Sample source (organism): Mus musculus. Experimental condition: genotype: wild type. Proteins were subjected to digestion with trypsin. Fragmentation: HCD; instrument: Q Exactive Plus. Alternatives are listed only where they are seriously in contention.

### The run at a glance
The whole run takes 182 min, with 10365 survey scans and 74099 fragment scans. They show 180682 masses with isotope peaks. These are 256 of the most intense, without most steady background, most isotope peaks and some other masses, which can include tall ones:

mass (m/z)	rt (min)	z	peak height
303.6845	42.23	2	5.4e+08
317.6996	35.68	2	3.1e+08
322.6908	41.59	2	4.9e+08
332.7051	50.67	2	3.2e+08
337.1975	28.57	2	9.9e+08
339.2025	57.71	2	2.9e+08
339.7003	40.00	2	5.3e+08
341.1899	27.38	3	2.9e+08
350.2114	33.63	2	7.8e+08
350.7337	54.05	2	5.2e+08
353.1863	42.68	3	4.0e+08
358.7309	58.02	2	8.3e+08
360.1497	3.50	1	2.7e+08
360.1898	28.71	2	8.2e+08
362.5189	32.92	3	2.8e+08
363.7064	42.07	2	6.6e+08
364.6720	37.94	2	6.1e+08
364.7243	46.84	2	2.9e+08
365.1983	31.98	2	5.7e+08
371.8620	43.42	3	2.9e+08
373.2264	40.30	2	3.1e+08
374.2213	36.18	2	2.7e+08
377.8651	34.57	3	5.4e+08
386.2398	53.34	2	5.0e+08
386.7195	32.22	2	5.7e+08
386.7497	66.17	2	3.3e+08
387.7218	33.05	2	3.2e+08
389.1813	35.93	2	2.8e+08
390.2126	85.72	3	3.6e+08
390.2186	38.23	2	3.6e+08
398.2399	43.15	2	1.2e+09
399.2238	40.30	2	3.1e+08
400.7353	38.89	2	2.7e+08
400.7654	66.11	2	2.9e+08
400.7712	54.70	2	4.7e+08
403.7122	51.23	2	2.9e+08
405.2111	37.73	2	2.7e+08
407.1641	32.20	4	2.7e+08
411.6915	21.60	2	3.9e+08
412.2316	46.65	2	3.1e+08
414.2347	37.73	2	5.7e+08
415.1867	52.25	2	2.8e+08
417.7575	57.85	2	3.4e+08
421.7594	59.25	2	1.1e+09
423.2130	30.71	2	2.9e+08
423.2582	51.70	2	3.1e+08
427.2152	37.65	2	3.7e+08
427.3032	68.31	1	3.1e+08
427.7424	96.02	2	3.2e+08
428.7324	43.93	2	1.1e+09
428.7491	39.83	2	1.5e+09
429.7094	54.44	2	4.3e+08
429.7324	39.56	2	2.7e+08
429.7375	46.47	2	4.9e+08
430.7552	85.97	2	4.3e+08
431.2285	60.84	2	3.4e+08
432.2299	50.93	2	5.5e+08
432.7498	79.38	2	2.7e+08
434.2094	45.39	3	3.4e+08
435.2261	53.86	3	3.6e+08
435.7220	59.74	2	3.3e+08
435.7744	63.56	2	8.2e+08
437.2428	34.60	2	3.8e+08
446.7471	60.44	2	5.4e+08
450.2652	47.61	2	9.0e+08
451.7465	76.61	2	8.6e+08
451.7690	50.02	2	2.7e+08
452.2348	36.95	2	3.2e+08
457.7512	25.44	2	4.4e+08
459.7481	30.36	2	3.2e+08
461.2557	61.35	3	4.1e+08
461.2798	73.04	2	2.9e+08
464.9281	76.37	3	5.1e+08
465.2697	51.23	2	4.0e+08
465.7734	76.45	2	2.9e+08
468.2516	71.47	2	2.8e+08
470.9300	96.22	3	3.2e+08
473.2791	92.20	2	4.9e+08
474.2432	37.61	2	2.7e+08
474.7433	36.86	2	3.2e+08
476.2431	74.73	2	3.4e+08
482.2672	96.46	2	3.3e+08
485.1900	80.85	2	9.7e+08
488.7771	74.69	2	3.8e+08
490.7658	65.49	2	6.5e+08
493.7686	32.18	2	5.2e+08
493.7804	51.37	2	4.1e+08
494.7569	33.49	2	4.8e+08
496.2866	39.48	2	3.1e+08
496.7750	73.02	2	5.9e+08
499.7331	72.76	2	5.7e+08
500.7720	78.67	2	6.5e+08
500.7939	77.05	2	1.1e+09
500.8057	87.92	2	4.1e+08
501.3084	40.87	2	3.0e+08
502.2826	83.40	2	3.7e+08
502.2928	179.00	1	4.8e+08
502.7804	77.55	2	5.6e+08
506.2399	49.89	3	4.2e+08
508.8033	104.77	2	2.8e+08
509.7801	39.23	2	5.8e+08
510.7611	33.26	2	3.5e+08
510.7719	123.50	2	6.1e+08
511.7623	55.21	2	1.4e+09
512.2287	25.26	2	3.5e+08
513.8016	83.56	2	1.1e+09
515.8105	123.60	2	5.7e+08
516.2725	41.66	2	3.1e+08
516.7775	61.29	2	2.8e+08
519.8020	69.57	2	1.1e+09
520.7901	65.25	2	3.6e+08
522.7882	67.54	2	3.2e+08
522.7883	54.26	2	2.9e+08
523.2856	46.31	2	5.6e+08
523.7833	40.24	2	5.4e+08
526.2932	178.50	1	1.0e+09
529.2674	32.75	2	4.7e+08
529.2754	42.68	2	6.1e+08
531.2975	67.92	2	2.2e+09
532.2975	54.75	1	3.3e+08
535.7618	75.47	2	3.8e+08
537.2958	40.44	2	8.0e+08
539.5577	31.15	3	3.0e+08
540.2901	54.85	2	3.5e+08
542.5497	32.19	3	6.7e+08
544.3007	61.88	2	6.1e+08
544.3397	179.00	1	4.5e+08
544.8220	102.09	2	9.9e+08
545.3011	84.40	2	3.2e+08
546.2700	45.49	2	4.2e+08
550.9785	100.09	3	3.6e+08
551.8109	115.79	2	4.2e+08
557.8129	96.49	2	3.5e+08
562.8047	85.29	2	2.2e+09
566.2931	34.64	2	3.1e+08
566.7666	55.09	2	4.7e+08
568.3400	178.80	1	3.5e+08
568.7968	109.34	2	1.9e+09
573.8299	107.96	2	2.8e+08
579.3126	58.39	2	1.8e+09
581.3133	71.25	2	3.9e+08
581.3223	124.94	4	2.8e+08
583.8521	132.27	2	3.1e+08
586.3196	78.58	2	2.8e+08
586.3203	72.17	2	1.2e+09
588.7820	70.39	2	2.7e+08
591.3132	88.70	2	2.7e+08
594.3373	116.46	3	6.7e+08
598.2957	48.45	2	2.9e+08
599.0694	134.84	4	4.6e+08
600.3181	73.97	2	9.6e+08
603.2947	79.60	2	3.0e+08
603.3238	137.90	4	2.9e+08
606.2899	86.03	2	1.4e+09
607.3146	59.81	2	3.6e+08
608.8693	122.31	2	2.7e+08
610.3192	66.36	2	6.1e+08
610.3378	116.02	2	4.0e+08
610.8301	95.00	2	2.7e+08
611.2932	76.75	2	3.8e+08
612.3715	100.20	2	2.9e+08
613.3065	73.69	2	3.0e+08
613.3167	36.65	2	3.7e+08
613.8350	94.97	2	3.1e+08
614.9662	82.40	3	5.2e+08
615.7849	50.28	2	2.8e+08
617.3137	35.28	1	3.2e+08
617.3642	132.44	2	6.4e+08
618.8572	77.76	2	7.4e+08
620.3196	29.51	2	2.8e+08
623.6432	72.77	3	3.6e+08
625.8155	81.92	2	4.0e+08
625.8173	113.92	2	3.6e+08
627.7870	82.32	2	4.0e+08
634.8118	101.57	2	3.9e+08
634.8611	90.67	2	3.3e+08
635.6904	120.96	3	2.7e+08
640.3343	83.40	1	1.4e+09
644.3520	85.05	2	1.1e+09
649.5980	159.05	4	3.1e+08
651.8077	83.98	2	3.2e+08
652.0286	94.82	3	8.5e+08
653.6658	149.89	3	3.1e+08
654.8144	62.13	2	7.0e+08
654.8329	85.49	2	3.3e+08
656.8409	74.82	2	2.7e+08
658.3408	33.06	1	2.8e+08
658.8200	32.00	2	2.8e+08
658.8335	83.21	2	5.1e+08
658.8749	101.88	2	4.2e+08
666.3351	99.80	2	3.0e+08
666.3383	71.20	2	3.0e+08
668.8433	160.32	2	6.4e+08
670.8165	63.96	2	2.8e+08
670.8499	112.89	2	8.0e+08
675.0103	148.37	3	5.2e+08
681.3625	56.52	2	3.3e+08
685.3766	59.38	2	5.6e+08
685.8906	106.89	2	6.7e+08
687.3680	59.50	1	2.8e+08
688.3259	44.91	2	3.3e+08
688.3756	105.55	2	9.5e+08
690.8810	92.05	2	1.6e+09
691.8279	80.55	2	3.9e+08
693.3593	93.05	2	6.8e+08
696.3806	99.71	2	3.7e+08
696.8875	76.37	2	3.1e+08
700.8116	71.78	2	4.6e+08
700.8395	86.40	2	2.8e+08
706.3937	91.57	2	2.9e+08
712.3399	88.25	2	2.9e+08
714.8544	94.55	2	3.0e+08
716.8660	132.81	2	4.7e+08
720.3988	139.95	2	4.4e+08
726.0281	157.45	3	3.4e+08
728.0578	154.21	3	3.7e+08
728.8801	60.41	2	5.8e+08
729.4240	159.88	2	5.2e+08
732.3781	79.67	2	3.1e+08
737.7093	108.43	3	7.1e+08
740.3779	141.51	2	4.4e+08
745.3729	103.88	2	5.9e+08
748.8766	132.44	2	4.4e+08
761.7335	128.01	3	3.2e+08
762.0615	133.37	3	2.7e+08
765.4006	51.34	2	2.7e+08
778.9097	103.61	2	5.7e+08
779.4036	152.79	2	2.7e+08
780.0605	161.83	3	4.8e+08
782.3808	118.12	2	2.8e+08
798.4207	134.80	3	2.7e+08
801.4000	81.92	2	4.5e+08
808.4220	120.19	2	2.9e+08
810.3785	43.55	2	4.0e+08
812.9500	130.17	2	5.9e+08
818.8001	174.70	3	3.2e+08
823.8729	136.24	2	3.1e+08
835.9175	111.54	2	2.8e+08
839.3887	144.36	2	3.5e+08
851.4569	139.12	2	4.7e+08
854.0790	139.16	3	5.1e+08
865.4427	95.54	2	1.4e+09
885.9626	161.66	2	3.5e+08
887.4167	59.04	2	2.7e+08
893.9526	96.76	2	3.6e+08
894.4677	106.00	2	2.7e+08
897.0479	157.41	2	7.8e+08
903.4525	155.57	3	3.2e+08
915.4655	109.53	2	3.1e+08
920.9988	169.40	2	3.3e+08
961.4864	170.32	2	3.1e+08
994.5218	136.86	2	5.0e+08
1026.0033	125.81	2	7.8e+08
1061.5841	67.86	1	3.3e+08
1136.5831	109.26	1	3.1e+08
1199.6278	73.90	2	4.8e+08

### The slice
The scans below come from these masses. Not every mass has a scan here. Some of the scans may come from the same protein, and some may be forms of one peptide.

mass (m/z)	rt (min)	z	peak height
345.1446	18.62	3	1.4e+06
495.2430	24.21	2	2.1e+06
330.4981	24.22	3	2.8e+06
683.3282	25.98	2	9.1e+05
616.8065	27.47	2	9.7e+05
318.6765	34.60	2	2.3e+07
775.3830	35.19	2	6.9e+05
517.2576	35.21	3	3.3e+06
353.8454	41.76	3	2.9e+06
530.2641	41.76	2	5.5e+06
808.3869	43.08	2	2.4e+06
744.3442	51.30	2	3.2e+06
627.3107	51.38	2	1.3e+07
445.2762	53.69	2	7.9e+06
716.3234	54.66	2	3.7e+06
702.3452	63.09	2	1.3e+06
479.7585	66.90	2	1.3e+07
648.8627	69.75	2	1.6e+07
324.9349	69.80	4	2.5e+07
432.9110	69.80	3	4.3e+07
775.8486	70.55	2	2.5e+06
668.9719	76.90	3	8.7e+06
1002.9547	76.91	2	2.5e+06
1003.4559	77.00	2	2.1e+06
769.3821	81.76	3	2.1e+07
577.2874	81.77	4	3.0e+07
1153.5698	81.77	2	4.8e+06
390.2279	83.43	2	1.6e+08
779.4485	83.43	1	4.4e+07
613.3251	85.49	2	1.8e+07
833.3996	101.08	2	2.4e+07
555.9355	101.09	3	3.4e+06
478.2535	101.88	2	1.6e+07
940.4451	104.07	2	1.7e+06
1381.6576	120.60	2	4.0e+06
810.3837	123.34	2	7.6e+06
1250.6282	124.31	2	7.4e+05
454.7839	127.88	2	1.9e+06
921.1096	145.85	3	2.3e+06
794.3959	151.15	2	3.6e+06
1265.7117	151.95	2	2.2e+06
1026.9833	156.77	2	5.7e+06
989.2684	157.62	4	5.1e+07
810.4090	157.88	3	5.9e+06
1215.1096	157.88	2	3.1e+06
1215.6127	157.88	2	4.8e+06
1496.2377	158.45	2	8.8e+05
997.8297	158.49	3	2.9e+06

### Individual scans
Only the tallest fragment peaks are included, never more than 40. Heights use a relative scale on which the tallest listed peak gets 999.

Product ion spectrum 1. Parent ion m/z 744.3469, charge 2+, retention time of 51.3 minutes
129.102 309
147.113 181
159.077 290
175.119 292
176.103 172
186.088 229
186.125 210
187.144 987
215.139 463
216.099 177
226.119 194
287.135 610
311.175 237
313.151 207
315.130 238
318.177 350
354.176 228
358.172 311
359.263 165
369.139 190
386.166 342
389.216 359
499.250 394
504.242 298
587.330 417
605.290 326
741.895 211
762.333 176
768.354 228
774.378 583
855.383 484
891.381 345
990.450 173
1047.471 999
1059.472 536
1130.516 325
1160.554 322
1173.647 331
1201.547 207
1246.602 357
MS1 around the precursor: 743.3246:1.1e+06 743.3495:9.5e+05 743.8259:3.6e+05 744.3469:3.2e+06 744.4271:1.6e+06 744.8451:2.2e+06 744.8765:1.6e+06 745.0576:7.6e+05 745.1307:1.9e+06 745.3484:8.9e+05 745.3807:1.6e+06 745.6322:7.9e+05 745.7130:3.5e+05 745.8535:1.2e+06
Shortlist: unknown

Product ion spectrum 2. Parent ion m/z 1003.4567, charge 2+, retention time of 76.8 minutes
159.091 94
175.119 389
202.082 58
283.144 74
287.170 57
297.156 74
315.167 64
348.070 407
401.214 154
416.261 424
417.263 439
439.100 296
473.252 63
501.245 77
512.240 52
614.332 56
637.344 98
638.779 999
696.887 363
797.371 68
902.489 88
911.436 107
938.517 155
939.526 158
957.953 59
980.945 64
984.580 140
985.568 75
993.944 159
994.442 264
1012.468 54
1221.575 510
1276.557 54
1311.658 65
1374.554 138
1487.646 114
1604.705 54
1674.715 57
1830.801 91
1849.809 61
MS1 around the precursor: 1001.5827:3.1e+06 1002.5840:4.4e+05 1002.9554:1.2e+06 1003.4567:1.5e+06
Shortlist:
* GGSLWLN[Deamidated]C[Carbamidomethyl]STNC[Carbamidomethyl]PRPER via the M+1 peak | good
From: Intercellular adhesion molecule 5 (Icam5, Q60625)
Peak identities:
159.091: W immonium
175.119: y1
202.082: b3
287.170: a4
297.156: b4-H2O
315.167: b4
401.214: y3
473.252: a5
501.245: b5
614.332: b6
637.344: y5-NH3
638.779: y10++
797.371: y6-NH3
993.944: prec-H2O++
994.442: prec-NH3++
1012.468: y8-NH3
1276.557: y10
1374.554: y11-NH3
1487.646: y12-NH3
1604.705: b14
1830.801: b16

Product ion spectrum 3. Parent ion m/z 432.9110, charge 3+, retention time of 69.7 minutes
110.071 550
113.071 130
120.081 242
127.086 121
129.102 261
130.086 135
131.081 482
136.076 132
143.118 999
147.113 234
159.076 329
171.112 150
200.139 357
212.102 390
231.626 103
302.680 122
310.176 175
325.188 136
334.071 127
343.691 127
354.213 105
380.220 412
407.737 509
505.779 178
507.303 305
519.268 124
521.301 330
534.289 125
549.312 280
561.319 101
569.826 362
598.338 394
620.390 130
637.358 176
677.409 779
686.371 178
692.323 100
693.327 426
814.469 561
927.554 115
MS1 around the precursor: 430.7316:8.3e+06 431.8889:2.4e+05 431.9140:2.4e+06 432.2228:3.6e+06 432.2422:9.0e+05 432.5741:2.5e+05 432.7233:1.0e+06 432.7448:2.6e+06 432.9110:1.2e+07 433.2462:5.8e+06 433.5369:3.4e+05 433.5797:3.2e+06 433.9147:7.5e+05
Shortlist:
* TGPNLHGLFGRK | firm
From: Cytochrome c, somatic (Cycs, P62897)
Peak identities:
110.071: H immonium
120.081: F immonium
129.102: y1-H2O
130.086: y1-NH3
131.081: a2
143.118: GL-CO internal
147.113: y1
159.076: b2
171.112: GL internal
212.102: PN internal
325.188: PNL internal
380.220: y10+++
407.737: y7++
507.303: y4
519.268: PNLHG internal
521.301: y9++
561.319: y10-NH3++
569.826: y10++
598.338: y11++
620.390: y5
677.409: y6
814.469: y7
927.554: y8

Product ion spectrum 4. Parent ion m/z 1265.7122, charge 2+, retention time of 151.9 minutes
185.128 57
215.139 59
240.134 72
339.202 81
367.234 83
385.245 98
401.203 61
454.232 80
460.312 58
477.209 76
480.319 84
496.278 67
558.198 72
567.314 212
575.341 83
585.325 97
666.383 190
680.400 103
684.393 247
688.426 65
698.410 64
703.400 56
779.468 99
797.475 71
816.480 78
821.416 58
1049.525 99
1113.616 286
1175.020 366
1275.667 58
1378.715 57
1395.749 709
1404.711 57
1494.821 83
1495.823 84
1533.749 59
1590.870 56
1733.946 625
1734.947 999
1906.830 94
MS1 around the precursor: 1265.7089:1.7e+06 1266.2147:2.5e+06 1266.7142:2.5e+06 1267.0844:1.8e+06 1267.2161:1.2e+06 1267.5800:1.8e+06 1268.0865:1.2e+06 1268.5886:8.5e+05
Shortlist:
* ALVTLEGIPAAVPGQPAELQLN[Deamidated]VTK | fair
From: Intercellular adhesion molecule 5 (Icam5, Q60625), if the peptide is right
Peak identities:
185.128: b2
215.139: TL internal
240.134: PAA internal
339.202: GIPA internal
367.234: b4-H2O
385.245: b4
401.203: TLEG internal
480.319: b5-H2O
575.341: y5
666.383: b7-H2O
684.393: b7
703.400: y6
779.468: b8-H2O
797.475: b8
816.480: y7
1113.616: y10
1378.715: y13-NH3
1395.749: y13
1494.821: y14
1495.823: y14 isotope
1733.946: y17
1734.947: y17 isotope

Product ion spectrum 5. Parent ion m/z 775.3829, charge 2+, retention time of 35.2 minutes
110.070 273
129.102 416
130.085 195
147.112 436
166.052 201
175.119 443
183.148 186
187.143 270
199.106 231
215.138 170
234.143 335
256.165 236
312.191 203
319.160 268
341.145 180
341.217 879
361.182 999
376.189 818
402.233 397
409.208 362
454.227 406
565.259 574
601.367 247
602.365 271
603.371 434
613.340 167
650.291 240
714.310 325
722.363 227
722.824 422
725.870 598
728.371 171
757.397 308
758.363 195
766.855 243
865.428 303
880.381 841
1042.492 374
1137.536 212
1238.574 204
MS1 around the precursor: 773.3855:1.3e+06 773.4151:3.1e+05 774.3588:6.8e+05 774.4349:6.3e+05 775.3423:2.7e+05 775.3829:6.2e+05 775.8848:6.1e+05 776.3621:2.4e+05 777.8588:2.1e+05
Shortlist:
* TPLTSADEHNIHSK | good
From: Centrosomal protein of 170 kDa (Cep170, Q6A065)
Peak identities:
110.070: H immonium
129.102: y1-H2O
130.085: y1-NH3
147.112: y1
199.106: b2
234.143: y2
312.191: b3
650.291: b12-NH3++
1137.536: y10
1238.574: y11

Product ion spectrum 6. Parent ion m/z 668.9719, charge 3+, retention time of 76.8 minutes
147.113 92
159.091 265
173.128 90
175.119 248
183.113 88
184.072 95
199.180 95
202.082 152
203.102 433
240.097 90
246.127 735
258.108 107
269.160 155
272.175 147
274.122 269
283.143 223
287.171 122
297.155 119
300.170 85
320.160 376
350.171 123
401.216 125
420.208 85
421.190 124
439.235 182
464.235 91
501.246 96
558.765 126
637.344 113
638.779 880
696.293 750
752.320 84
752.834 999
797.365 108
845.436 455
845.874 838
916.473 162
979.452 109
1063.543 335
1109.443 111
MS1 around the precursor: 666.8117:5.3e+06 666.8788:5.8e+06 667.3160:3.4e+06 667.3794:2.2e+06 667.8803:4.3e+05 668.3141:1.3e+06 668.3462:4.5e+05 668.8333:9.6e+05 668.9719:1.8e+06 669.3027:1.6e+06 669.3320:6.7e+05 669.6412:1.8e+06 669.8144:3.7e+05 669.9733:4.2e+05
Shortlist:
* GGSLWLN[Deamidated]C[Carbamidomethyl]STNC[Carbamidomethyl]PRPER | firm
From: Intercellular adhesion molecule 5 (Icam5, Q60625)
Peak identities:
159.091: W immonium
175.119: y1
184.072: b3-H2O
202.082: b3
272.175: LW-CO internal
297.155: b4-H2O
300.170: LW internal
401.216: y3
501.246: b5
558.765: y9++
637.344: y5-NH3
638.779: y10++
696.293: y11++
752.834: y12++
797.365: y6-NH3
845.874: y13++

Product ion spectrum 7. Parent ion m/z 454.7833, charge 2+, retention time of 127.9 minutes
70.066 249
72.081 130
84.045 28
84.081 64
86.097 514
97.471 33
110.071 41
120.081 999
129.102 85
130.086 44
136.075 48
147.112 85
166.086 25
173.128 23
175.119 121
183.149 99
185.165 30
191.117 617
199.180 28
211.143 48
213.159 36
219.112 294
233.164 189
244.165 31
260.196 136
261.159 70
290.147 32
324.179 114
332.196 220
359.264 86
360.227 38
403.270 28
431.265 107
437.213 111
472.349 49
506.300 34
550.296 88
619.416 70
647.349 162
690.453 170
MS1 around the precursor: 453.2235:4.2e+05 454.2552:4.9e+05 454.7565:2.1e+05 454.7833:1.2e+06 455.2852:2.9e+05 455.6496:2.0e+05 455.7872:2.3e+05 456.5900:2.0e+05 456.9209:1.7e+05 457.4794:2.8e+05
Shortlist:
* AFAFIVLK | firm
From: Acetyl-coenzyme A synthetase 2-like, mitochondrial (Acss1, Q99NB1)
Peak identities:
72.081: V immonium
84.081: K-NH3 immonium
86.097: L/I immonium
120.081: F immonium
129.102: y1-H2O
130.086: y1-NH3
147.112: y1
185.165: IV-CO internal
191.117: a2
213.159: IV internal
219.112: b2
233.164: FI-CO internal
260.196: y2
261.159: FI internal
290.147: b3
332.196: AFI internal
359.264: y3
360.227: FIV internal
431.265: AFIV internal
437.213: b4
472.349: y4
550.296: b5
619.416: y5
690.453: y6

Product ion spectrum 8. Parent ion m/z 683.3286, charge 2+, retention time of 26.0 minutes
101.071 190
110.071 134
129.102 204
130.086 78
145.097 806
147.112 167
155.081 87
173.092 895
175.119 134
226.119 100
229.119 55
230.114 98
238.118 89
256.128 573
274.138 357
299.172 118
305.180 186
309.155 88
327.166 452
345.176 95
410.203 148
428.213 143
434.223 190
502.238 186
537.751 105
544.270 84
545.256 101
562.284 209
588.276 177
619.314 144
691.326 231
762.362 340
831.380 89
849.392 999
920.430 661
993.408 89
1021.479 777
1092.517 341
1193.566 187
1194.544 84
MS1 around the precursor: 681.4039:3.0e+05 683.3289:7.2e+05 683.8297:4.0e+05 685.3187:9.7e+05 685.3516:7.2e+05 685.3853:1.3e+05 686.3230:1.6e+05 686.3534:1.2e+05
Shortlist:
* TATATASAEQEGTK | firm
From: Intercellular adhesion molecule 5 (Icam5, Q60625)
Peak identities:
101.071: Q immonium
129.102: y1-H2O
130.086: y1-NH3
145.097: a2
147.112: y1
155.081: b2-H2O
173.092: b2
230.114: ASA internal
256.128: b3-H2O
274.138: b3
305.180: y3
327.166: b4-H2O
345.176: b4
428.213: b5-H2O
434.223: y4
502.238: y10-H2O++
537.751: y11-H2O++
544.270: y5-H2O
545.256: y5-NH3
562.284: y5
588.276: y12-H2O++
691.326: y6
762.362: y7
831.380: y8-H2O
849.392: y8
920.430: y9
1021.479: y10
1092.517: y11
1193.566: y12

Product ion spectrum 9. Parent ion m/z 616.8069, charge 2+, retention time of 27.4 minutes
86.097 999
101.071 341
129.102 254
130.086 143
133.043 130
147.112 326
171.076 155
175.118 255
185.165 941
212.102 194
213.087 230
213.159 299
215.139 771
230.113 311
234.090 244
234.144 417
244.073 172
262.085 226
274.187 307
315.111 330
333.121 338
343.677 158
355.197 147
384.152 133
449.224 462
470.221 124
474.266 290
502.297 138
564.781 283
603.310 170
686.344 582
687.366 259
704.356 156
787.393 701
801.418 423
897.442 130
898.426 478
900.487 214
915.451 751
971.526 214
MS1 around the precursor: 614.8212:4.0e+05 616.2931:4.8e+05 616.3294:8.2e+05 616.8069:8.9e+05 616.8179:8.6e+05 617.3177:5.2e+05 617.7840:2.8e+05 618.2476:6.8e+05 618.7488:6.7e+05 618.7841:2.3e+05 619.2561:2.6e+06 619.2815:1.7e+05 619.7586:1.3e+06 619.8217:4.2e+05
Shortlist:
* C[Carbamidomethyl]TAVNGQGQAVK | firm
From: Intercellular adhesion molecule 5 (Icam5, Q60625)
Peak identities:
101.071: Q immonium
129.102: y1-H2O
130.086: y1-NH3
133.043: a1
147.112: y1
234.090: a2
244.073: b2-H2O
262.085: b2
315.111: b3-H2O
333.121: b3
502.297: y5
801.418: y8
900.487: y9
971.526: y10

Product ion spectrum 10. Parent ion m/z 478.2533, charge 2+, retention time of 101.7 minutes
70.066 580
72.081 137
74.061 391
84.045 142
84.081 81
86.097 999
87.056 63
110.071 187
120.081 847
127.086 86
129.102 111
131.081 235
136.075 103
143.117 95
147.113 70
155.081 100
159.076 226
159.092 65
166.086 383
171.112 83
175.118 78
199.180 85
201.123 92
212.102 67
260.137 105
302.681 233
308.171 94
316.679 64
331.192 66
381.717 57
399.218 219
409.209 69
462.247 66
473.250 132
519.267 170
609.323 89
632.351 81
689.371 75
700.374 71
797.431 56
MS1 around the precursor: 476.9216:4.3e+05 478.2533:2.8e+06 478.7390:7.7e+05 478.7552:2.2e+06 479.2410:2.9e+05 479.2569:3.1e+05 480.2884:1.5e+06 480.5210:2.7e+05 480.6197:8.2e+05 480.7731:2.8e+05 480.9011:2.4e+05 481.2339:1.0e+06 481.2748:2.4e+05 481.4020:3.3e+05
Relative to scan 3, this peptide measures about 341.22 Da lighter. The peaks in common include scan 3's b2. Shifted by that mass, divided by the ion's charge: scan 3's y4 to 166.086 (y1 here), y7 to 473.250 (y4 here), y10++ to 399.218 (y7++ here).
Shortlist:
* TGPNLHGLF | good
From: Cytochrome c, somatic (Cycs, P62897)
Peak identities:
70.066: P immonium
74.061: a1
86.097: L/I immonium
87.056: N immonium
110.071: H immonium
120.081: F immonium
127.086: GP-CO internal
131.081: a2
143.117: GL-CO internal
155.081: GP internal
159.076: b2
166.086: y1
171.112: GL internal
212.102: PN internal
308.171: LHG internal
399.218: y7++
462.247: PNLH internal
473.250: y4
519.267: PNLHG internal
632.351: PNLHGL internal
700.374: y6
797.431: y7

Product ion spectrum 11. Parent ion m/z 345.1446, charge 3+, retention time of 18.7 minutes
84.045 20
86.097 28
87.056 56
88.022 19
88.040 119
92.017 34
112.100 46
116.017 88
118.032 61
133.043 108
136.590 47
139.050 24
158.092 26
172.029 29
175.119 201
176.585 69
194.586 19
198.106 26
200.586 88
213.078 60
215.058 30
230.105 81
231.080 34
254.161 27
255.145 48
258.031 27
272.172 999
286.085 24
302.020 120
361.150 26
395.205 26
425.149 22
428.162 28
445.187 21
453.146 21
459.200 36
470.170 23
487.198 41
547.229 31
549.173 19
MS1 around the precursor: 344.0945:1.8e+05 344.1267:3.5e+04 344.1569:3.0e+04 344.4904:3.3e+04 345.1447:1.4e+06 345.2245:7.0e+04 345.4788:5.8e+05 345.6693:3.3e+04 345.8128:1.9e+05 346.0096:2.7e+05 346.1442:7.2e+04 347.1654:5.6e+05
Shortlist:
* APC[Carbamidomethyl]ASC[Carbamidomethyl]DPR | tentative
* APC[Carbamidomethyl]ASC[Carbamidomethyl]PDR | speculative
Two adjacent residues could be the other way round.
Peak identities (top candidate):
88.040: D immonium
133.043: C(cam) immonium
136.590: y2++
158.092: y1-NH3
175.119: y1
254.161: y2-H2O
255.145: y2-NH3
272.172: y2
459.200: a5
487.198: b5
547.229: y4

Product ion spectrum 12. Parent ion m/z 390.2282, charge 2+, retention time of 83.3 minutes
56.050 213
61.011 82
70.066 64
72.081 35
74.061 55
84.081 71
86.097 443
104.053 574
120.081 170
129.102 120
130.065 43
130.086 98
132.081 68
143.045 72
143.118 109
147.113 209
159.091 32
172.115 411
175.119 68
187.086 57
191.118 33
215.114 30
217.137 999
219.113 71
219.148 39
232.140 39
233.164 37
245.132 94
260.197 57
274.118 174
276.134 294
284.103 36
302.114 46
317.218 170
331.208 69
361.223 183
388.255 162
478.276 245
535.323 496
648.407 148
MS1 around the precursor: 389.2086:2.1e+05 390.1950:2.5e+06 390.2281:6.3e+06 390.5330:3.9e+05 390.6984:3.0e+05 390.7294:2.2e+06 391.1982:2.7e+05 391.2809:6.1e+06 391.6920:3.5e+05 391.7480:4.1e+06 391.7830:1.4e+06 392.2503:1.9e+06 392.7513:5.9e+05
Shortlist:
* MIFAGIK | firm
From: Cytochrome c, somatic (Cycs, P62897) (or a close relative)
Peak identities:
84.081: K-NH3 immonium
86.097: L/I immonium
104.053: M immonium
120.081: F immonium
129.102: y1-H2O
130.086: y1-NH3
147.113: y1
191.118: FA-CO internal
217.137: a2
219.113: FA internal
245.132: b2
260.197: y2
276.134: FAG internal
317.218: y3
388.255: y4
535.323: y5
648.407: y6

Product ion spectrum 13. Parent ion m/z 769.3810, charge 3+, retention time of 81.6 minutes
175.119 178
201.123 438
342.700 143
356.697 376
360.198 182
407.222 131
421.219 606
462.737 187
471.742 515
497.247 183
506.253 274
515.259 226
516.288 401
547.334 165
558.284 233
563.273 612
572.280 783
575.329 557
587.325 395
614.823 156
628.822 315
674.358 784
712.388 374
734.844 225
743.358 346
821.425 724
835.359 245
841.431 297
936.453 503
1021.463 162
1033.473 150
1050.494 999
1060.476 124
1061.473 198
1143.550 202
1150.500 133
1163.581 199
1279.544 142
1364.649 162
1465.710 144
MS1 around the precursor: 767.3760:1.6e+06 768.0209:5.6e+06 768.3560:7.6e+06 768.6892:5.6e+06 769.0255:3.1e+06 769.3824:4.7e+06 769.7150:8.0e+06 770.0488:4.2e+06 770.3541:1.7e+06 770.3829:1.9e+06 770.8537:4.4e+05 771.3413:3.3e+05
Shortlist:
* RLTGFHETSNINDFSAGVANR | firm
From: Glutamine synthetase (Glul, P15105)
Peak identities:
175.119: y1
356.697: b6++
360.198: y3
421.219: b7++
462.737: b8-H2O++
471.742: b8++
506.253: b9-H2O++
515.259: b9++
516.288: y5
547.334: a5
563.273: b10-H2O++
572.280: b10++
575.329: b5
587.325: y6
628.822: b11++
674.358: y7
712.388: b6
734.844: b13-NH3++
743.358: b13++
821.425: y8
841.431: b7
936.453: y9
1033.473: y10-NH3
1050.494: y10
1143.550: b10
1163.581: y11
1364.649: y13
1465.710: y14

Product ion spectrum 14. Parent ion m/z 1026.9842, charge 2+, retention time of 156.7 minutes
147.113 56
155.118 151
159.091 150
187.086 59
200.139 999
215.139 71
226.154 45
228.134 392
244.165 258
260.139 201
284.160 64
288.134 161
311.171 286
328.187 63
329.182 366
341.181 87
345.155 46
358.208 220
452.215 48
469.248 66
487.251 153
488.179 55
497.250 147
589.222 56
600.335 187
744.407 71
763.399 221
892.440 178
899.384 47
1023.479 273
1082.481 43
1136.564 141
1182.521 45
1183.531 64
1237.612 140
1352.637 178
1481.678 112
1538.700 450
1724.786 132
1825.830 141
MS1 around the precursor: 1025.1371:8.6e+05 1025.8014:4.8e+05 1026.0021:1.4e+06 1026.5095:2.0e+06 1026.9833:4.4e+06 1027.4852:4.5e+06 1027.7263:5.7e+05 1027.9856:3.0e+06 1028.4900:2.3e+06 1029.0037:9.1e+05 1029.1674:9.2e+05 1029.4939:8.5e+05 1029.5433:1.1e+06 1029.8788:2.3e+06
Shortlist:
* [Carbamidomethyl]-GITWGEDTLMEYLENPK | fair
From: Cytochrome c, somatic (Cycs, P62897), if the peptide is right
Peak identities:
147.113: y1
159.091: W immonium
200.139: a2
215.139: IT internal
226.154: y2-H2O
228.134: b2
244.165: y2
260.139: TW-CO internal
288.134: TW internal
311.171: b3-H2O
329.182: b3
341.181: y3-NH3
345.155: TWG internal
358.208: y3
487.251: y4
488.179: WGED internal
497.250: b4-H2O
600.335: y5
763.399: y6
892.440: y7
899.384: b8-H2O
1023.479: y8
1136.564: y9
1237.612: y10
1352.637: y11
1481.678: y12
1538.700: y13
1724.786: y14
1825.830: y15

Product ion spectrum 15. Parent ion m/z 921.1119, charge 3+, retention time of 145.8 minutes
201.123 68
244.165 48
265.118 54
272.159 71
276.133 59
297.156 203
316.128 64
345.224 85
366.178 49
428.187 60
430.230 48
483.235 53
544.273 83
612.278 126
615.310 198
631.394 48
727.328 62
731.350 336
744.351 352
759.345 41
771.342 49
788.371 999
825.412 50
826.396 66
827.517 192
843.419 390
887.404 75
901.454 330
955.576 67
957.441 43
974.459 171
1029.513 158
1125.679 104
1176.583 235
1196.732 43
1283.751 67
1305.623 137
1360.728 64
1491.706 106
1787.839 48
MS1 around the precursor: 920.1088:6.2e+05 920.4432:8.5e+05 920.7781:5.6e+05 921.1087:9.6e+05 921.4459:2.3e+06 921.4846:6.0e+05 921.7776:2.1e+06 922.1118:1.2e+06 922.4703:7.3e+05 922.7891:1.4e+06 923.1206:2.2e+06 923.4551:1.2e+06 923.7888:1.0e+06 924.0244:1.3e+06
Shortlist:
* [Carbamidomethyl]-ITGTNAEVMPAQWEFQIGPC[Carbamidomethyl]EGIR | fair
From: Glutamine synthetase (Glul, P15105), if the peptide is right
Peak identities:
244.165: a2
272.159: b2
276.133: FQ internal
297.156: PAQ internal
316.128: WE internal
345.224: y3
366.178: y6++
430.230: b4
483.235: PAQW internal
544.273: b5
612.278: PAQWE internal
615.310: b6
727.328: b7-NH3
731.350: y6
744.351: b7
759.345: PAQWEF internal
771.342: y7-NH3
788.371: y7
825.412: b8-H2O
826.396: b8-NH3
843.419: b8
901.454: y8
957.441: b9-NH3
974.459: b9
1029.513: y9
1176.583: y10
1305.623: y11
1491.706: y12
1787.839: y15

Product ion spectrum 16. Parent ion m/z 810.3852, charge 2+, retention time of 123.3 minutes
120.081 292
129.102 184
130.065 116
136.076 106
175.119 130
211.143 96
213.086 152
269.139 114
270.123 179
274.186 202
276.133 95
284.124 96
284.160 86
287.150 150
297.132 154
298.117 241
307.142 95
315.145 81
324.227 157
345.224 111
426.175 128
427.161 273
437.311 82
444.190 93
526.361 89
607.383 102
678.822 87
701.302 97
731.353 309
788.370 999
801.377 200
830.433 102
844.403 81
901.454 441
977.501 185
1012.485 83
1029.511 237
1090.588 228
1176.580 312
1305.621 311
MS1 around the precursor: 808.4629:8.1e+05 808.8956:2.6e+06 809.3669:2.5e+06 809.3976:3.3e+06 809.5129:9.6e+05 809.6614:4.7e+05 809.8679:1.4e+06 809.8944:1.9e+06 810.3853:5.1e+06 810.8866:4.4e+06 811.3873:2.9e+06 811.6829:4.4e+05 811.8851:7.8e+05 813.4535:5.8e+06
Shortlist:
* QWEFQIGPC[Carbamidomethyl]EGIR | firm
From: Glutamine synthetase (Glul, P15105)
Peak identities:
120.081: F immonium
175.119: y1
276.133: FQ internal
287.150: a2
297.132: b2-H2O
298.117: b2-NH3
315.145: b2
345.224: y3
426.175: b3-H2O
427.161: b3-NH3
444.190: b3
701.302: b5-H2O
731.353: y6
788.370: y7
801.377: prec-H2O++
901.454: y8
1012.485: y9-NH3
1029.511: y9
1176.580: y10
1305.621: y11

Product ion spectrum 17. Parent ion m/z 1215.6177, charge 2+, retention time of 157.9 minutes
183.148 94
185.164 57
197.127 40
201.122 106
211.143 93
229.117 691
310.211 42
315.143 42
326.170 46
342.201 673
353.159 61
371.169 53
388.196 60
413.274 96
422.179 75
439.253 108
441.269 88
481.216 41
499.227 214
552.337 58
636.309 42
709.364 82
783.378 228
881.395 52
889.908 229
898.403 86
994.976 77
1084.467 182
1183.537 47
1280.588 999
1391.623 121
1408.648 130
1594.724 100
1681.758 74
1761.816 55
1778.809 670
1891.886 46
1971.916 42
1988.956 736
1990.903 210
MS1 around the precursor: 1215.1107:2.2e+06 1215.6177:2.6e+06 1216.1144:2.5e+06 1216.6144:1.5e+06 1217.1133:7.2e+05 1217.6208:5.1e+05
Shortlist:
* VELVPLPSWQPVGEN[Deamidated]FTLSC[Carbamidomethyl]R via the M+1 peak | good
From: Intercellular adhesion molecule 5 (Icam5, Q60625)
Peak identities:
183.148: PL-CO internal
197.127: VP internal
201.122: a2
211.143: PL internal
229.117: b2
310.211: LVP internal
315.143: WQ internal
342.201: b3
353.159: PSW-H2O internal
371.169: PSW internal
413.274: a4
422.179: y3
439.253: ELVP internal
441.269: b4
499.227: PSWQ internal
636.309: y5
709.364: PLPSWQ internal
783.378: y6
889.908: y15++
898.403: y7
994.976: y17++
1084.467: y9
1183.537: y10
1280.588: y11
1391.623: y12-NH3
1408.648: y12
1594.724: y13
1681.758: y14
1778.809: y15
1891.886: y16
1971.916: y17-NH3
1988.956: y17

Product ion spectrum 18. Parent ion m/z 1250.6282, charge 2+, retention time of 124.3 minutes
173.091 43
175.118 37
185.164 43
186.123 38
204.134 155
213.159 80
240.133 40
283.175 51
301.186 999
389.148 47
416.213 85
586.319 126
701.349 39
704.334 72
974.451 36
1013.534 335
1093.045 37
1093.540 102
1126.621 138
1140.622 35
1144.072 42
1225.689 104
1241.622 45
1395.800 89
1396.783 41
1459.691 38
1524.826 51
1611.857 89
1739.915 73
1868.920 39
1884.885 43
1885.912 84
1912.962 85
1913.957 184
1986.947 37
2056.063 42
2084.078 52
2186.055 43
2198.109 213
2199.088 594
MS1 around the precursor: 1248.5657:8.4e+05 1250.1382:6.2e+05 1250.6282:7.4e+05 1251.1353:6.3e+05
Shortlist:
* VEC[Carbamidomethyl]VGSEGASEGIVLPLVSSNSGPR | good
From: Intercellular adhesion molecule 5 (Icam5, Q60625)
Peak identities:
175.118: y1
389.148: b3
704.334: y7
1013.534: y10
1126.621: y11
1225.689: y12
1241.622: prec-H2O++
1395.800: y14
1524.826: y15
1611.857: y16
1739.915: y18

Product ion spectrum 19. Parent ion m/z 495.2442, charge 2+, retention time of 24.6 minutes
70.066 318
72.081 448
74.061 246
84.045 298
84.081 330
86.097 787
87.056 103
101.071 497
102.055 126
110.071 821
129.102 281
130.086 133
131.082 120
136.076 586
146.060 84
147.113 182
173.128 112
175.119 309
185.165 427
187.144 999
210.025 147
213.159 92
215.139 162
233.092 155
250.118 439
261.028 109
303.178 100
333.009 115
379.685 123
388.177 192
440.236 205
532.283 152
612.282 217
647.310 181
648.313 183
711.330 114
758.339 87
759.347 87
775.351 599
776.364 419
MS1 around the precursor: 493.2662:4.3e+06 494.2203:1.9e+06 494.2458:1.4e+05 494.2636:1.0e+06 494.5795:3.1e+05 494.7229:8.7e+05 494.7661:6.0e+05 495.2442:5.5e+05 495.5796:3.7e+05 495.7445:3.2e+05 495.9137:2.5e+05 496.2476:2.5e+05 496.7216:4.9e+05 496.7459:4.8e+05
Shortlist:
* TIYGDHQR | firm
From: Acetyl-coenzyme A synthetase 2-like, mitochondrial (Acss1, Q99NB1)
Peak identities:
74.061: a1
84.045: Q-NH3 immonium
86.097: L/I immonium
101.071: Q immonium
110.071: H immonium
136.076: Y immonium
175.119: y1
187.144: a2
215.139: b2
303.178: y2
388.177: y6++
440.236: y3
612.282: y5
775.351: y6

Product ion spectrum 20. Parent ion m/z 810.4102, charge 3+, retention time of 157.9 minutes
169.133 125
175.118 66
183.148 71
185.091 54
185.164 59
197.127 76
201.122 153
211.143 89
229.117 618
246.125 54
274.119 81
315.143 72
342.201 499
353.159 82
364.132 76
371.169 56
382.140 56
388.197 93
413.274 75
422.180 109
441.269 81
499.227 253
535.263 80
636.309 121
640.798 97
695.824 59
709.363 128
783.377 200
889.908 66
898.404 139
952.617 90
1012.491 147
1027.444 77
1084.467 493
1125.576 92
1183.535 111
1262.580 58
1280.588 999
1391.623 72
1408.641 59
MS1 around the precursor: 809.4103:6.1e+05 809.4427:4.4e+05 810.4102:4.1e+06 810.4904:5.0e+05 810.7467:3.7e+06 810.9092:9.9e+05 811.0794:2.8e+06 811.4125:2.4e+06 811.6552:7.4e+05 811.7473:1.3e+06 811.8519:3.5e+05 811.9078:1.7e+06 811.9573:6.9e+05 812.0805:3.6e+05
Shortlist:
* VELVPLPSWQPVGEN[Deamidated]FTLSC[Carbamidomethyl]R | firm
From: Intercellular adhesion molecule 5 (Icam5, Q60625)
Peak identities:
169.133: VP-CO internal
175.118: y1
183.148: PL-CO internal
185.091: PS internal
197.127: VP internal
201.122: a2
211.143: PL internal
229.117: b2
246.125: SW-CO internal
274.119: SW internal
315.143: WQ internal
342.201: b3
353.159: PSW-H2O internal
371.169: PSW internal
413.274: a4
422.180: y3
441.269: b4
499.227: PSWQ internal
535.263: y4
636.309: y5
640.798: y11++
695.824: y12-H2O++
709.363: PLPSWQ internal
783.377: y6
889.908: y15++
898.404: y7
1027.444: y8
1084.467: y9
1183.535: y10
1262.580: y11-H2O
1280.588: y11
1391.623: y12-NH3
1408.641: y12

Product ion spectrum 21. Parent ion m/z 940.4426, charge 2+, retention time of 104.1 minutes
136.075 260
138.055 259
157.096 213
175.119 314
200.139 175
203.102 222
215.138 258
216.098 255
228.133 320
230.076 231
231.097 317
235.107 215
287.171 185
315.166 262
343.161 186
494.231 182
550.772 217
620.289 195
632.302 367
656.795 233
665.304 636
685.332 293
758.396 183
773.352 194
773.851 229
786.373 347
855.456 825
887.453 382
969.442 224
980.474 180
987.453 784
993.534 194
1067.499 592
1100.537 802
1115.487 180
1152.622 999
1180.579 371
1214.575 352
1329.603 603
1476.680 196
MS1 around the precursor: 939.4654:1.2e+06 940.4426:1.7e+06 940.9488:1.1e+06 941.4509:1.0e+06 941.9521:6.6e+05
Shortlist:
* LTGFHETSNINDFSAGVA | good
From: Glutamine synthetase (Glul, P15105)
Peak identities:
157.096: GV internal
203.102: ET-CO internal
215.138: b2
216.098: SAG internal
228.133: y3-H2O
230.076: ND internal
231.097: ET internal
235.107: FS internal
315.166: SNI internal
343.161: IND internal
494.231: b9++
550.772: b10++
656.795: b12-NH3++
665.304: b12++
685.332: b6
773.352: b14-H2O++
773.851: b14-NH3++
786.373: b7
969.442: b9-H2O
987.453: b9
1100.537: b10
1214.575: b11
1329.603: b12
1476.680: b13

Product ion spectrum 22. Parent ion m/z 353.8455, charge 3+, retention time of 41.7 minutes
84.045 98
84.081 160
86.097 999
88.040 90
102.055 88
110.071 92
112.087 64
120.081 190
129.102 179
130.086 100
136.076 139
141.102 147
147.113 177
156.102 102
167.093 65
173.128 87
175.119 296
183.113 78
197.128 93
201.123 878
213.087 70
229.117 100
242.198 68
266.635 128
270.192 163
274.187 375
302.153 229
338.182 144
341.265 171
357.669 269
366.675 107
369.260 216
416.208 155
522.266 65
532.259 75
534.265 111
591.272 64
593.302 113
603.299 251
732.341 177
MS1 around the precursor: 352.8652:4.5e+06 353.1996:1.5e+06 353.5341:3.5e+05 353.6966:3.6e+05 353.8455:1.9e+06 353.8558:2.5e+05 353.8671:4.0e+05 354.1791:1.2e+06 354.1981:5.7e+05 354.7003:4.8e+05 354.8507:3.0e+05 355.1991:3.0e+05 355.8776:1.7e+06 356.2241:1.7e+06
Shortlist:
* DIVEAH[Carbamidomethyl]YR | good
From: Glutamine synthetase (Glul, P15105)
Peak identities:
84.045: E-H2O immonium
86.097: L/I immonium
88.040: a1
102.055: E immonium
110.071: H immonium
112.087: R-NH3 immonium
136.076: Y immonium
175.119: y1
201.123: a2
229.117: b2
266.635: y3++
302.153: y4++
338.182: y2
357.669: y5-H2O++
366.675: y5++
416.208: y6++
532.259: y3
603.299: y4
732.341: y5

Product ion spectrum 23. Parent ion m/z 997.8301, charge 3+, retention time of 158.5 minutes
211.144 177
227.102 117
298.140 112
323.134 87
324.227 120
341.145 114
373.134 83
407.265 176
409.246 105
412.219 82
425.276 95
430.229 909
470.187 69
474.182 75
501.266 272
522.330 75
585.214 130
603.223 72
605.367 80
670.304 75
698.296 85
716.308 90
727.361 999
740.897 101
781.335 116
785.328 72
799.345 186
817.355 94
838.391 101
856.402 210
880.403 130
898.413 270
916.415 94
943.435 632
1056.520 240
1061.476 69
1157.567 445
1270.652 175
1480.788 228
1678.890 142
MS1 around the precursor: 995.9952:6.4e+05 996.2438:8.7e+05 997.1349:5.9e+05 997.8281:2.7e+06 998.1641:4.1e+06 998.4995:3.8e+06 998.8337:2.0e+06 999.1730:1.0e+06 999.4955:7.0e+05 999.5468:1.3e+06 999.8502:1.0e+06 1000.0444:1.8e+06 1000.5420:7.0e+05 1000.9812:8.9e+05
Shortlist:
* ETQEN[Deamidated]LTVYSFPTPLLTLSEPEAPEGK | firm
From: Intercellular adhesion molecule 5 (Icam5, Q60625)
Peak identities:
211.144: PL internal
227.102: EP internal
298.140: PEA internal
324.227: PLL internal
341.145: b3-H2O
373.134: QEN[Deamidated] internal
409.246: PTPL internal
412.219: y4-H2O
425.276: TPLL internal
430.229: y4
470.187: b4-H2O
474.182: TQEN[Deamidated] internal
501.266: y5
522.330: PTPLL internal
585.214: b5-H2O
603.223: b5
698.296: b6-H2O
716.308: b6
727.361: y7
740.897: y14++
799.345: b7-H2O
817.355: b7
838.391: y8-H2O
856.402: y8
898.413: b8-H2O
943.435: y9
1056.520: y10
1061.476: b9-H2O
1157.567: y11
1270.652: y12
1480.788: y14
1678.890: y16

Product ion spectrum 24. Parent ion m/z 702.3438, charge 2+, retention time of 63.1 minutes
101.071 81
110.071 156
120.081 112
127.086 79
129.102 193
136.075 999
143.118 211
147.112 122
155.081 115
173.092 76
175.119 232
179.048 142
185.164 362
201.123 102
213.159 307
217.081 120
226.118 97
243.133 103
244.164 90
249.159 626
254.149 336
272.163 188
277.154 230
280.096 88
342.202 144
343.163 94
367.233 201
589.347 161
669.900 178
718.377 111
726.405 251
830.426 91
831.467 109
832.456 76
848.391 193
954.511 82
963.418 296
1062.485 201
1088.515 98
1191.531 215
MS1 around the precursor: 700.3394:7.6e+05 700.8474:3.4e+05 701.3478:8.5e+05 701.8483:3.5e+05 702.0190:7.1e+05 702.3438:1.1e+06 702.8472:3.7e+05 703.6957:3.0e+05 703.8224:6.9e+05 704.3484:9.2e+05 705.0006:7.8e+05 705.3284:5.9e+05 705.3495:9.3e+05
Shortlist:
* VLEVDSERPVTC[Carbamidomethyl] | firm
From: Intercellular adhesion molecule 5 (Icam5, Q60625)
Peak identities:
179.048: y1
185.164: a2
213.159: b2
280.096: y2
342.202: b3
848.391: y7
963.418: y8
1062.485: y9
1191.531: y10

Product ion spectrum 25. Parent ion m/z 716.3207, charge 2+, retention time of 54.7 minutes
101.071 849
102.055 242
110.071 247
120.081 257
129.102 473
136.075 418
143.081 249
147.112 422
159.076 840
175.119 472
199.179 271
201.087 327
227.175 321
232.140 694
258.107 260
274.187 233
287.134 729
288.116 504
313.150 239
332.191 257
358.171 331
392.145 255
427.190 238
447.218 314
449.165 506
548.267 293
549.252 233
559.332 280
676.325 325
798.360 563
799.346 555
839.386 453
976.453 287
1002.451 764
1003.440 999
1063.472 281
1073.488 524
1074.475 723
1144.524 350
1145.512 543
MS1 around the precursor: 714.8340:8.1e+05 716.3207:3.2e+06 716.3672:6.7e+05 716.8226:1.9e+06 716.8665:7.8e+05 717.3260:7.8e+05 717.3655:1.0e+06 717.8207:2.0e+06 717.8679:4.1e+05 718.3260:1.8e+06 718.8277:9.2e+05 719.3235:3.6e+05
Shortlist:
* TGQAAGFSYTDANK via the M+1 peak | tentative
* TGQ[Deamidated]AAGFSYTDANK | speculative
The extra dalton could be deamidation or an isotope peak.
From: Cytochrome c, somatic (Cycs, P62897), if the peptide is right
Peak identities (top candidate):
101.071: Q immonium
120.081: F immonium
129.102: y1-H2O
136.075: Y immonium
147.112: y1
159.076: b2
287.134: b3
288.116: TDA internal
332.191: y3
358.171: b4
447.218: y4
548.267: y5
798.360: y7
1002.451: y9
1073.488: y10
1144.524: y11

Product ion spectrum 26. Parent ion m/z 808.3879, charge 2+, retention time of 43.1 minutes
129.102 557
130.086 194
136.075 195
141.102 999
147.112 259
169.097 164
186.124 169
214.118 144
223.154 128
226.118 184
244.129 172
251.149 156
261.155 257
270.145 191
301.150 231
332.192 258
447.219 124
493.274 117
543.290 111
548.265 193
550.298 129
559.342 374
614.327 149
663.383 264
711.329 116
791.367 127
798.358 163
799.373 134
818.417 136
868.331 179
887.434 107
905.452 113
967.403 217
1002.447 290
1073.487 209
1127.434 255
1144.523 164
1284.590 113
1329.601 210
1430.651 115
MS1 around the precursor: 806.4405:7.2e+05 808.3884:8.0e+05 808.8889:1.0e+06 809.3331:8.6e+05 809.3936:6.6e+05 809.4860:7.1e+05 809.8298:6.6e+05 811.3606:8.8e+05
Shortlist:
* [Carbamidomethyl]-KTGQAAGFSYTDANK | fair
* K[Carbamidomethyl]TGQAAGFSYTDANK | speculative
The fragments leave the site open.
From: Cytochrome c, somatic (Cycs, P62897)
Peak identities (top candidate):
129.102: y1-H2O
130.086: y1-NH3
136.075: Y immonium
147.112: y1
186.124: b1
244.129: y2-NH3
261.155: y2
270.145: b2-NH3
332.192: y3
447.219: y4
543.290: b5
548.265: y5
614.327: b6
711.329: y6
798.358: y7
818.417: b8
887.434: b9-H2O
905.452: b9
1002.447: y9
1073.487: y10
1144.523: y11
1284.590: b12
1329.601: y13
1430.651: y14

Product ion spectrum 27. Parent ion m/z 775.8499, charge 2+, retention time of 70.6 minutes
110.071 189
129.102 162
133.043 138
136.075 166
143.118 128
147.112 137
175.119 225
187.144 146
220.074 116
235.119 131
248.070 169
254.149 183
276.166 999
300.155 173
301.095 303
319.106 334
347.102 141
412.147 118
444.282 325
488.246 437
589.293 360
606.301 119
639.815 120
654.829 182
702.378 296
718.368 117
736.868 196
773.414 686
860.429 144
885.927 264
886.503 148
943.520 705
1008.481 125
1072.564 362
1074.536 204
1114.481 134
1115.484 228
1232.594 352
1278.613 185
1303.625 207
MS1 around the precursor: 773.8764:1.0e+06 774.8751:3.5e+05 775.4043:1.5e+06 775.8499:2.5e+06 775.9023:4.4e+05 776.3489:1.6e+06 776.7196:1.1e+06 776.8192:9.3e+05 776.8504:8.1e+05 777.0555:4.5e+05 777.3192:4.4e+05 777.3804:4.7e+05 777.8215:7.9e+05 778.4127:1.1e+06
Shortlist:
* C[Carbamidomethyl]SAC[Carbamidomethyl]EGLALTPDTR | firm
From: Disks large-associated protein 2 (Dlgap2, Q8BJ42)
Peak identities:
133.043: a1
175.119: y1
220.074: a2
248.070: b2
276.166: y2
300.155: EGL internal
301.095: b3-H2O
319.106: b3
347.102: C[Carbamidomethyl]EG internal
488.246: y4
589.293: y5
702.378: y6
773.414: y7
886.503: y8
943.520: y9
1072.564: y10
1232.594: y11
1303.625: y12

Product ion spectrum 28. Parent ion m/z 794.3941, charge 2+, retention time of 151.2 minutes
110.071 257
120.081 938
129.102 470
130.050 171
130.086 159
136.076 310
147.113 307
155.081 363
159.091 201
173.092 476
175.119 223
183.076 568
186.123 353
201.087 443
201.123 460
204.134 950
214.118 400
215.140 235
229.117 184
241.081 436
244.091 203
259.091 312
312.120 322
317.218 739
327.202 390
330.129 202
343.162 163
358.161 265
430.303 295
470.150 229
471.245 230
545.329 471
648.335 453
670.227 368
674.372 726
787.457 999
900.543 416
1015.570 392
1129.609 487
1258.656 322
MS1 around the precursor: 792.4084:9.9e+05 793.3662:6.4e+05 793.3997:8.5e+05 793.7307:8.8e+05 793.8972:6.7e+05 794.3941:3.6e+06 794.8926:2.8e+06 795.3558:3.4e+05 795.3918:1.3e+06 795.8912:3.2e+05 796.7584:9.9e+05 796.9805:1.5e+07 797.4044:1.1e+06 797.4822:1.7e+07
Shortlist:
* EAEENDLLEDILGK | firm
From: Disks large-associated protein 2 (Dlgap2, Q8BJ42)
Peak identities:
129.102: y1-H2O
130.086: y1-NH3
147.113: y1
173.092: a2
183.076: b2-H2O
186.123: y2-H2O
201.087: b2
201.123: DL-CO internal
204.134: y2
229.117: DL internal
241.081: EE-H2O internal
244.091: EN internal
259.091: EE internal
312.120: b3-H2O
317.218: y3
330.129: b3
343.162: NDL internal
358.161: LED internal
430.303: y4
471.245: DLLE internal
545.329: y5
670.227: b6-H2O
674.372: y6
787.457: y7
900.543: y8
1015.570: y9
1129.609: y10
1258.656: y11

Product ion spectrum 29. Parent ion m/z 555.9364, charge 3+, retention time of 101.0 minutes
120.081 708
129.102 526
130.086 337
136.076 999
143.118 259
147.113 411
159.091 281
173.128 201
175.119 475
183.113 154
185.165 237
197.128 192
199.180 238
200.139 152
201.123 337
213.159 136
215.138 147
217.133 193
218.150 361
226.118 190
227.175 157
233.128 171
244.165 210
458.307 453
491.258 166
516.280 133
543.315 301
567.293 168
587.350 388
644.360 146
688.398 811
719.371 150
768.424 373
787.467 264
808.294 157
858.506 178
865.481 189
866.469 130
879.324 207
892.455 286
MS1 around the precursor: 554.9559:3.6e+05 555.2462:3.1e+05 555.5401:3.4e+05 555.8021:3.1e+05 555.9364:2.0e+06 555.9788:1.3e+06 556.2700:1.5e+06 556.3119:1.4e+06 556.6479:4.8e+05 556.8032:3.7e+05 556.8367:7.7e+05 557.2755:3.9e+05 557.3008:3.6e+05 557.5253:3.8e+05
Shortlist:
* SANC[Carbamidomethyl]DPYAVTEAIVR | good
From: Glutamine synthetase (Glul, P15105)
Peak identities:
136.076: Y immonium
175.119: y1
458.307: y4
587.350: y5
688.398: y6
787.467: y7
808.294: b7
858.506: y8
879.324: b8

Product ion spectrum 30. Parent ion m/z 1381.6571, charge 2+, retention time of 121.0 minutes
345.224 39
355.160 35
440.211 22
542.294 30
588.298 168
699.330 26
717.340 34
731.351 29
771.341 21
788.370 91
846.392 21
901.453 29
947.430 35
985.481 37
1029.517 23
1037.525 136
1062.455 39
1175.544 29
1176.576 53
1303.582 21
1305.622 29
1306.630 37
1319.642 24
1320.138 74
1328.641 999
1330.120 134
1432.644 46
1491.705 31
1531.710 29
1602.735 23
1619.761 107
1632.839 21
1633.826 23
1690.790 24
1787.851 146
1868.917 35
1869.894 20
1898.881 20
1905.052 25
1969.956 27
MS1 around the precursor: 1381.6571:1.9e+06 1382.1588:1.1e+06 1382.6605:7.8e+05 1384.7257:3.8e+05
Shortlist:
* [Acetyl]-ITGTNAEVM[Oxidation]PAQWEFQIGPC[Carbamidomethyl]EGIR | speculative
From: Glutamine synthetase (Glul, P15105), if the peptide is right
Peak identities:
345.224: y3
731.351: y6
771.341: y7-NH3
788.370: y7
901.453: y8
1029.517: y9
1176.576: y10
1305.622: y11
1306.630: y11 isotope
1491.705: y12
1602.735: y13-NH3
1619.761: y13
1690.790: y14
1787.851: y15
1969.956: y17-CH4SO

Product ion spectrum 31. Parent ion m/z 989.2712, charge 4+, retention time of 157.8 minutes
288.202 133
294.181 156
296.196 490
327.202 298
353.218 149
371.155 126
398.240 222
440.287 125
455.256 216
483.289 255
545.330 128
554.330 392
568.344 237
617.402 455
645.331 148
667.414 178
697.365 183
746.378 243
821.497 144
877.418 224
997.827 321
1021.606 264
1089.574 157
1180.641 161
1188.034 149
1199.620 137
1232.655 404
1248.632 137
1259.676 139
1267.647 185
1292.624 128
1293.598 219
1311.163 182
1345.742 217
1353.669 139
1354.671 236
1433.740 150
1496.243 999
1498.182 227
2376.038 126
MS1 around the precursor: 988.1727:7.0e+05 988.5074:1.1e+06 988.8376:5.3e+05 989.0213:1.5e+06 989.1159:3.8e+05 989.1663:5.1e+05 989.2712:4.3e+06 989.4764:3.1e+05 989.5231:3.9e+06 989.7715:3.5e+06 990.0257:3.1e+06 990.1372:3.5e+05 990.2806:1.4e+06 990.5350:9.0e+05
Shortlist: none found

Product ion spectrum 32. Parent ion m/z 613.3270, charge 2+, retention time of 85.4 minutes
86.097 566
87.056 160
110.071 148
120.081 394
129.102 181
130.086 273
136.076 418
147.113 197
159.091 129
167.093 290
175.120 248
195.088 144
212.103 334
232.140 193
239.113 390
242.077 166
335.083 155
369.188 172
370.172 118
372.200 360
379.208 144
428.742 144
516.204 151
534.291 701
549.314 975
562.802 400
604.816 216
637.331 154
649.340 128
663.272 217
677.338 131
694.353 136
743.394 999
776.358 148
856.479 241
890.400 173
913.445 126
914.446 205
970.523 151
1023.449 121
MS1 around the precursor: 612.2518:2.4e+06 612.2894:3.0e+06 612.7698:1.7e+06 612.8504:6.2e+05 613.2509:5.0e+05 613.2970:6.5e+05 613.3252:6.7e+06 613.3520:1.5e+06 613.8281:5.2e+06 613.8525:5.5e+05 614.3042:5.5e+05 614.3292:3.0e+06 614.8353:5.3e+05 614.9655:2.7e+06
Against scan 3, this peptide measures about 71.07 Da lighter. Shifted by that mass, divided by the ion's charge: that scan's y5 to 549.314, y7 to 743.394 (y6 here), y7++ to 372.200 (y6++ here), y8 to 856.479 (y7 here), y10++ to 534.291 (y9++ here).
Shortlist:
* TGPNLH[Carbamidomethyl]GLFGR | fair
From: Cytochrome c, somatic (Cycs, P62897), if the peptide is right
Peak identities:
86.097: L/I immonium
87.056: N immonium
110.071: H immonium
120.081: F immonium
175.120: y1
212.103: PN internal
232.140: y2
370.172: b4
372.200: y6++
379.208: y3
428.742: y7++
534.291: y9++
549.314: y5
562.802: y10++
604.816: prec-NH3++
649.340: a6
677.338: b6
743.394: y6
856.479: y7
970.523: y8

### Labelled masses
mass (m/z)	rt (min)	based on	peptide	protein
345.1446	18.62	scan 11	APC[Carbamidomethyl]ASC[Carbamidomethyl]DPR (uncertain)	-
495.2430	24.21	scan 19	TIYGDHQR	Acss1
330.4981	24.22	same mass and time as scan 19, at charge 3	TIYGDHQR	Acss1
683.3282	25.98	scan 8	TATATASAEQEGTK	Icam5
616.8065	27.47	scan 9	C[Carbamidomethyl]TAVNGQGQAVK	Icam5
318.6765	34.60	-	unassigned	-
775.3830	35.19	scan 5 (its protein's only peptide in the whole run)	TPLTSADEHNIHSK	Cep170 (rests on one peptide)
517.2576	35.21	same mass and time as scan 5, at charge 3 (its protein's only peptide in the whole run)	TPLTSADEHNIHSK	Cep170 (rests on one peptide)
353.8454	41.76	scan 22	DIVEAH[Carbamidomethyl]YR	Glul
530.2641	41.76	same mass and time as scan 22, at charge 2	DIVEAH[Carbamidomethyl]YR	Glul
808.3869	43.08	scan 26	[Carbamidomethyl]-KTGQAAGFSYTDANK (site uncertain)	Cycs
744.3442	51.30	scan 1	unassigned	-
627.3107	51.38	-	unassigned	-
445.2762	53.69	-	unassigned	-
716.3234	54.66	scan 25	TGQAAGFSYTDANK via the M+1 peak (uncertain)	Cycs, if the peptide is right
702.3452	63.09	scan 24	VLEVDSERPVTC[Carbamidomethyl]	Icam5
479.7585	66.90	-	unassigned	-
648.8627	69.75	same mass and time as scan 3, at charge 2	TGPNLHGLFGRK	Cycs
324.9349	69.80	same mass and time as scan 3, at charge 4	TGPNLHGLFGRK	Cycs
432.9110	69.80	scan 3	TGPNLHGLFGRK	Cycs
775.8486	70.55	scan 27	C[Carbamidomethyl]SAC[Carbamidomethyl]EGLALTPDTR	Dlgap2
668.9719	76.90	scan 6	GGSLWLN[Deamidated]C[Carbamidomethyl]STNC[Carbamidomethyl]PRPER	Icam5
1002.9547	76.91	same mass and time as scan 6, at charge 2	GGSLWLN[Deamidated]C[Carbamidomethyl]STNC[Carbamidomethyl]PRPER	Icam5
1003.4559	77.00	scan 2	GGSLWLN[Deamidated]C[Carbamidomethyl]STNC[Carbamidomethyl]PRPER via the M+1 peak	Icam5
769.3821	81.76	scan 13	RLTGFHETSNINDFSAGVANR	Glul
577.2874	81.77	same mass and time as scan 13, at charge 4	RLTGFHETSNINDFSAGVANR	Glul
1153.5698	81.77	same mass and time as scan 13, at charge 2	RLTGFHETSNINDFSAGVANR	Glul
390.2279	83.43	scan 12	MIFAGIK	Cycs (or a close relative)
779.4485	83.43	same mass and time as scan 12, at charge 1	MIFAGIK	Cycs (or a close relative)
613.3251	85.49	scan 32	TGPNLH[Carbamidomethyl]GLFGR (uncertain)	Cycs, if the peptide is right
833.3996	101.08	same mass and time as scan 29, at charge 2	SANC[Carbamidomethyl]DPYAVTEAIVR	Glul
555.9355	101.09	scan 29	SANC[Carbamidomethyl]DPYAVTEAIVR	Glul
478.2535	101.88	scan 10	TGPNLHGLF	Cycs
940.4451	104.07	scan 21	LTGFHETSNINDFSAGVA	Glul
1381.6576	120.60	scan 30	[Acetyl]-ITGTNAEVM[Oxidation]PAQWEFQIGPC[Carbamidomethyl]EGIR (only a guess)	Glul, if the peptide is right
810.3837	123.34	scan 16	QWEFQIGPC[Carbamidomethyl]EGIR	Glul
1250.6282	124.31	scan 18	VEC[Carbamidomethyl]VGSEGASEGIVLPLVSSNSGPR	Icam5
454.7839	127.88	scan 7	AFAFIVLK	Acss1
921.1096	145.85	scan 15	[Carbamidomethyl]-ITGTNAEVMPAQWEFQIGPC[Carbamidomethyl]EGIR (uncertain)	Glul, if the peptide is right
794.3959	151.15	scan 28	EAEENDLLEDILGK	Dlgap2
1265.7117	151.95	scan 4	ALVTLEGIPAAVPGQPAELQLN[Deamidated]VTK (uncertain)	Icam5, if the peptide is right
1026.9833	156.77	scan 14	[Carbamidomethyl]-GITWGEDTLMEYLENPK (uncertain)	Cycs, if the peptide is right
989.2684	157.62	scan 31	unassigned	-
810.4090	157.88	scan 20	VELVPLPSWQPVGEN[Deamidated]FTLSC[Carbamidomethyl]R	Icam5
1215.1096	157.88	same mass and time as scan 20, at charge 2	VELVPLPSWQPVGEN[Deamidated]FTLSC[Carbamidomethyl]R	Icam5
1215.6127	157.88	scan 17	VELVPLPSWQPVGEN[Deamidated]FTLSC[Carbamidomethyl]R via the M+1 peak	Icam5
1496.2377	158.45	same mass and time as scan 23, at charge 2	ETQEN[Deamidated]LTVYSFPTPLLTLSEPEAPEGK	Icam5
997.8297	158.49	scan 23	ETQEN[Deamidated]LTVYSFPTPLLTLSEPEAPEGK	Icam5

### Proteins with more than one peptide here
- Scans 2, 6, 8, 9, 17, 18, 20, 23 and 24: 7 peptides of Intercellular adhesion molecule 5 (Icam5, Q60625). These scans cover residues 48-64, 123-143, 238-249, 285-298, 312-338, 470-481 and 605-629 of its 917 residues. Scan 4 may belong here too.
- Scans 3, 10, 12 and 26: 4 peptides of Cytochrome c, somatic (Cycs, P62897). These scans cover residues 29-54 and 81-87 of its 105 residues. 1 of the peptides could also come from a close relative. Scans 14, 25 and 32 may belong here too.
- Scans 7 and 19: 2 peptides of Acetyl-coenzyme A synthetase 2-like, mitochondrial (Acss1, Q99NB1). These scans cover residues 502-509 and 585-592 of its 682 residues.
- Scans 13, 16, 21, 22 and 29: 5 peptides of Glutamine synthetase (Glul, P15105). These scans cover residues 174-181, 201-213, 299-319 and 343-357 of its 373 residues. Scans 15 and 30 may belong here too.
- Scans 27 and 28: 2 peptides of Disks large-associated protein 2 (Dlgap2, Q8BJ42). These scans cover residues 354-367 and 896-909 of its 1059 residues.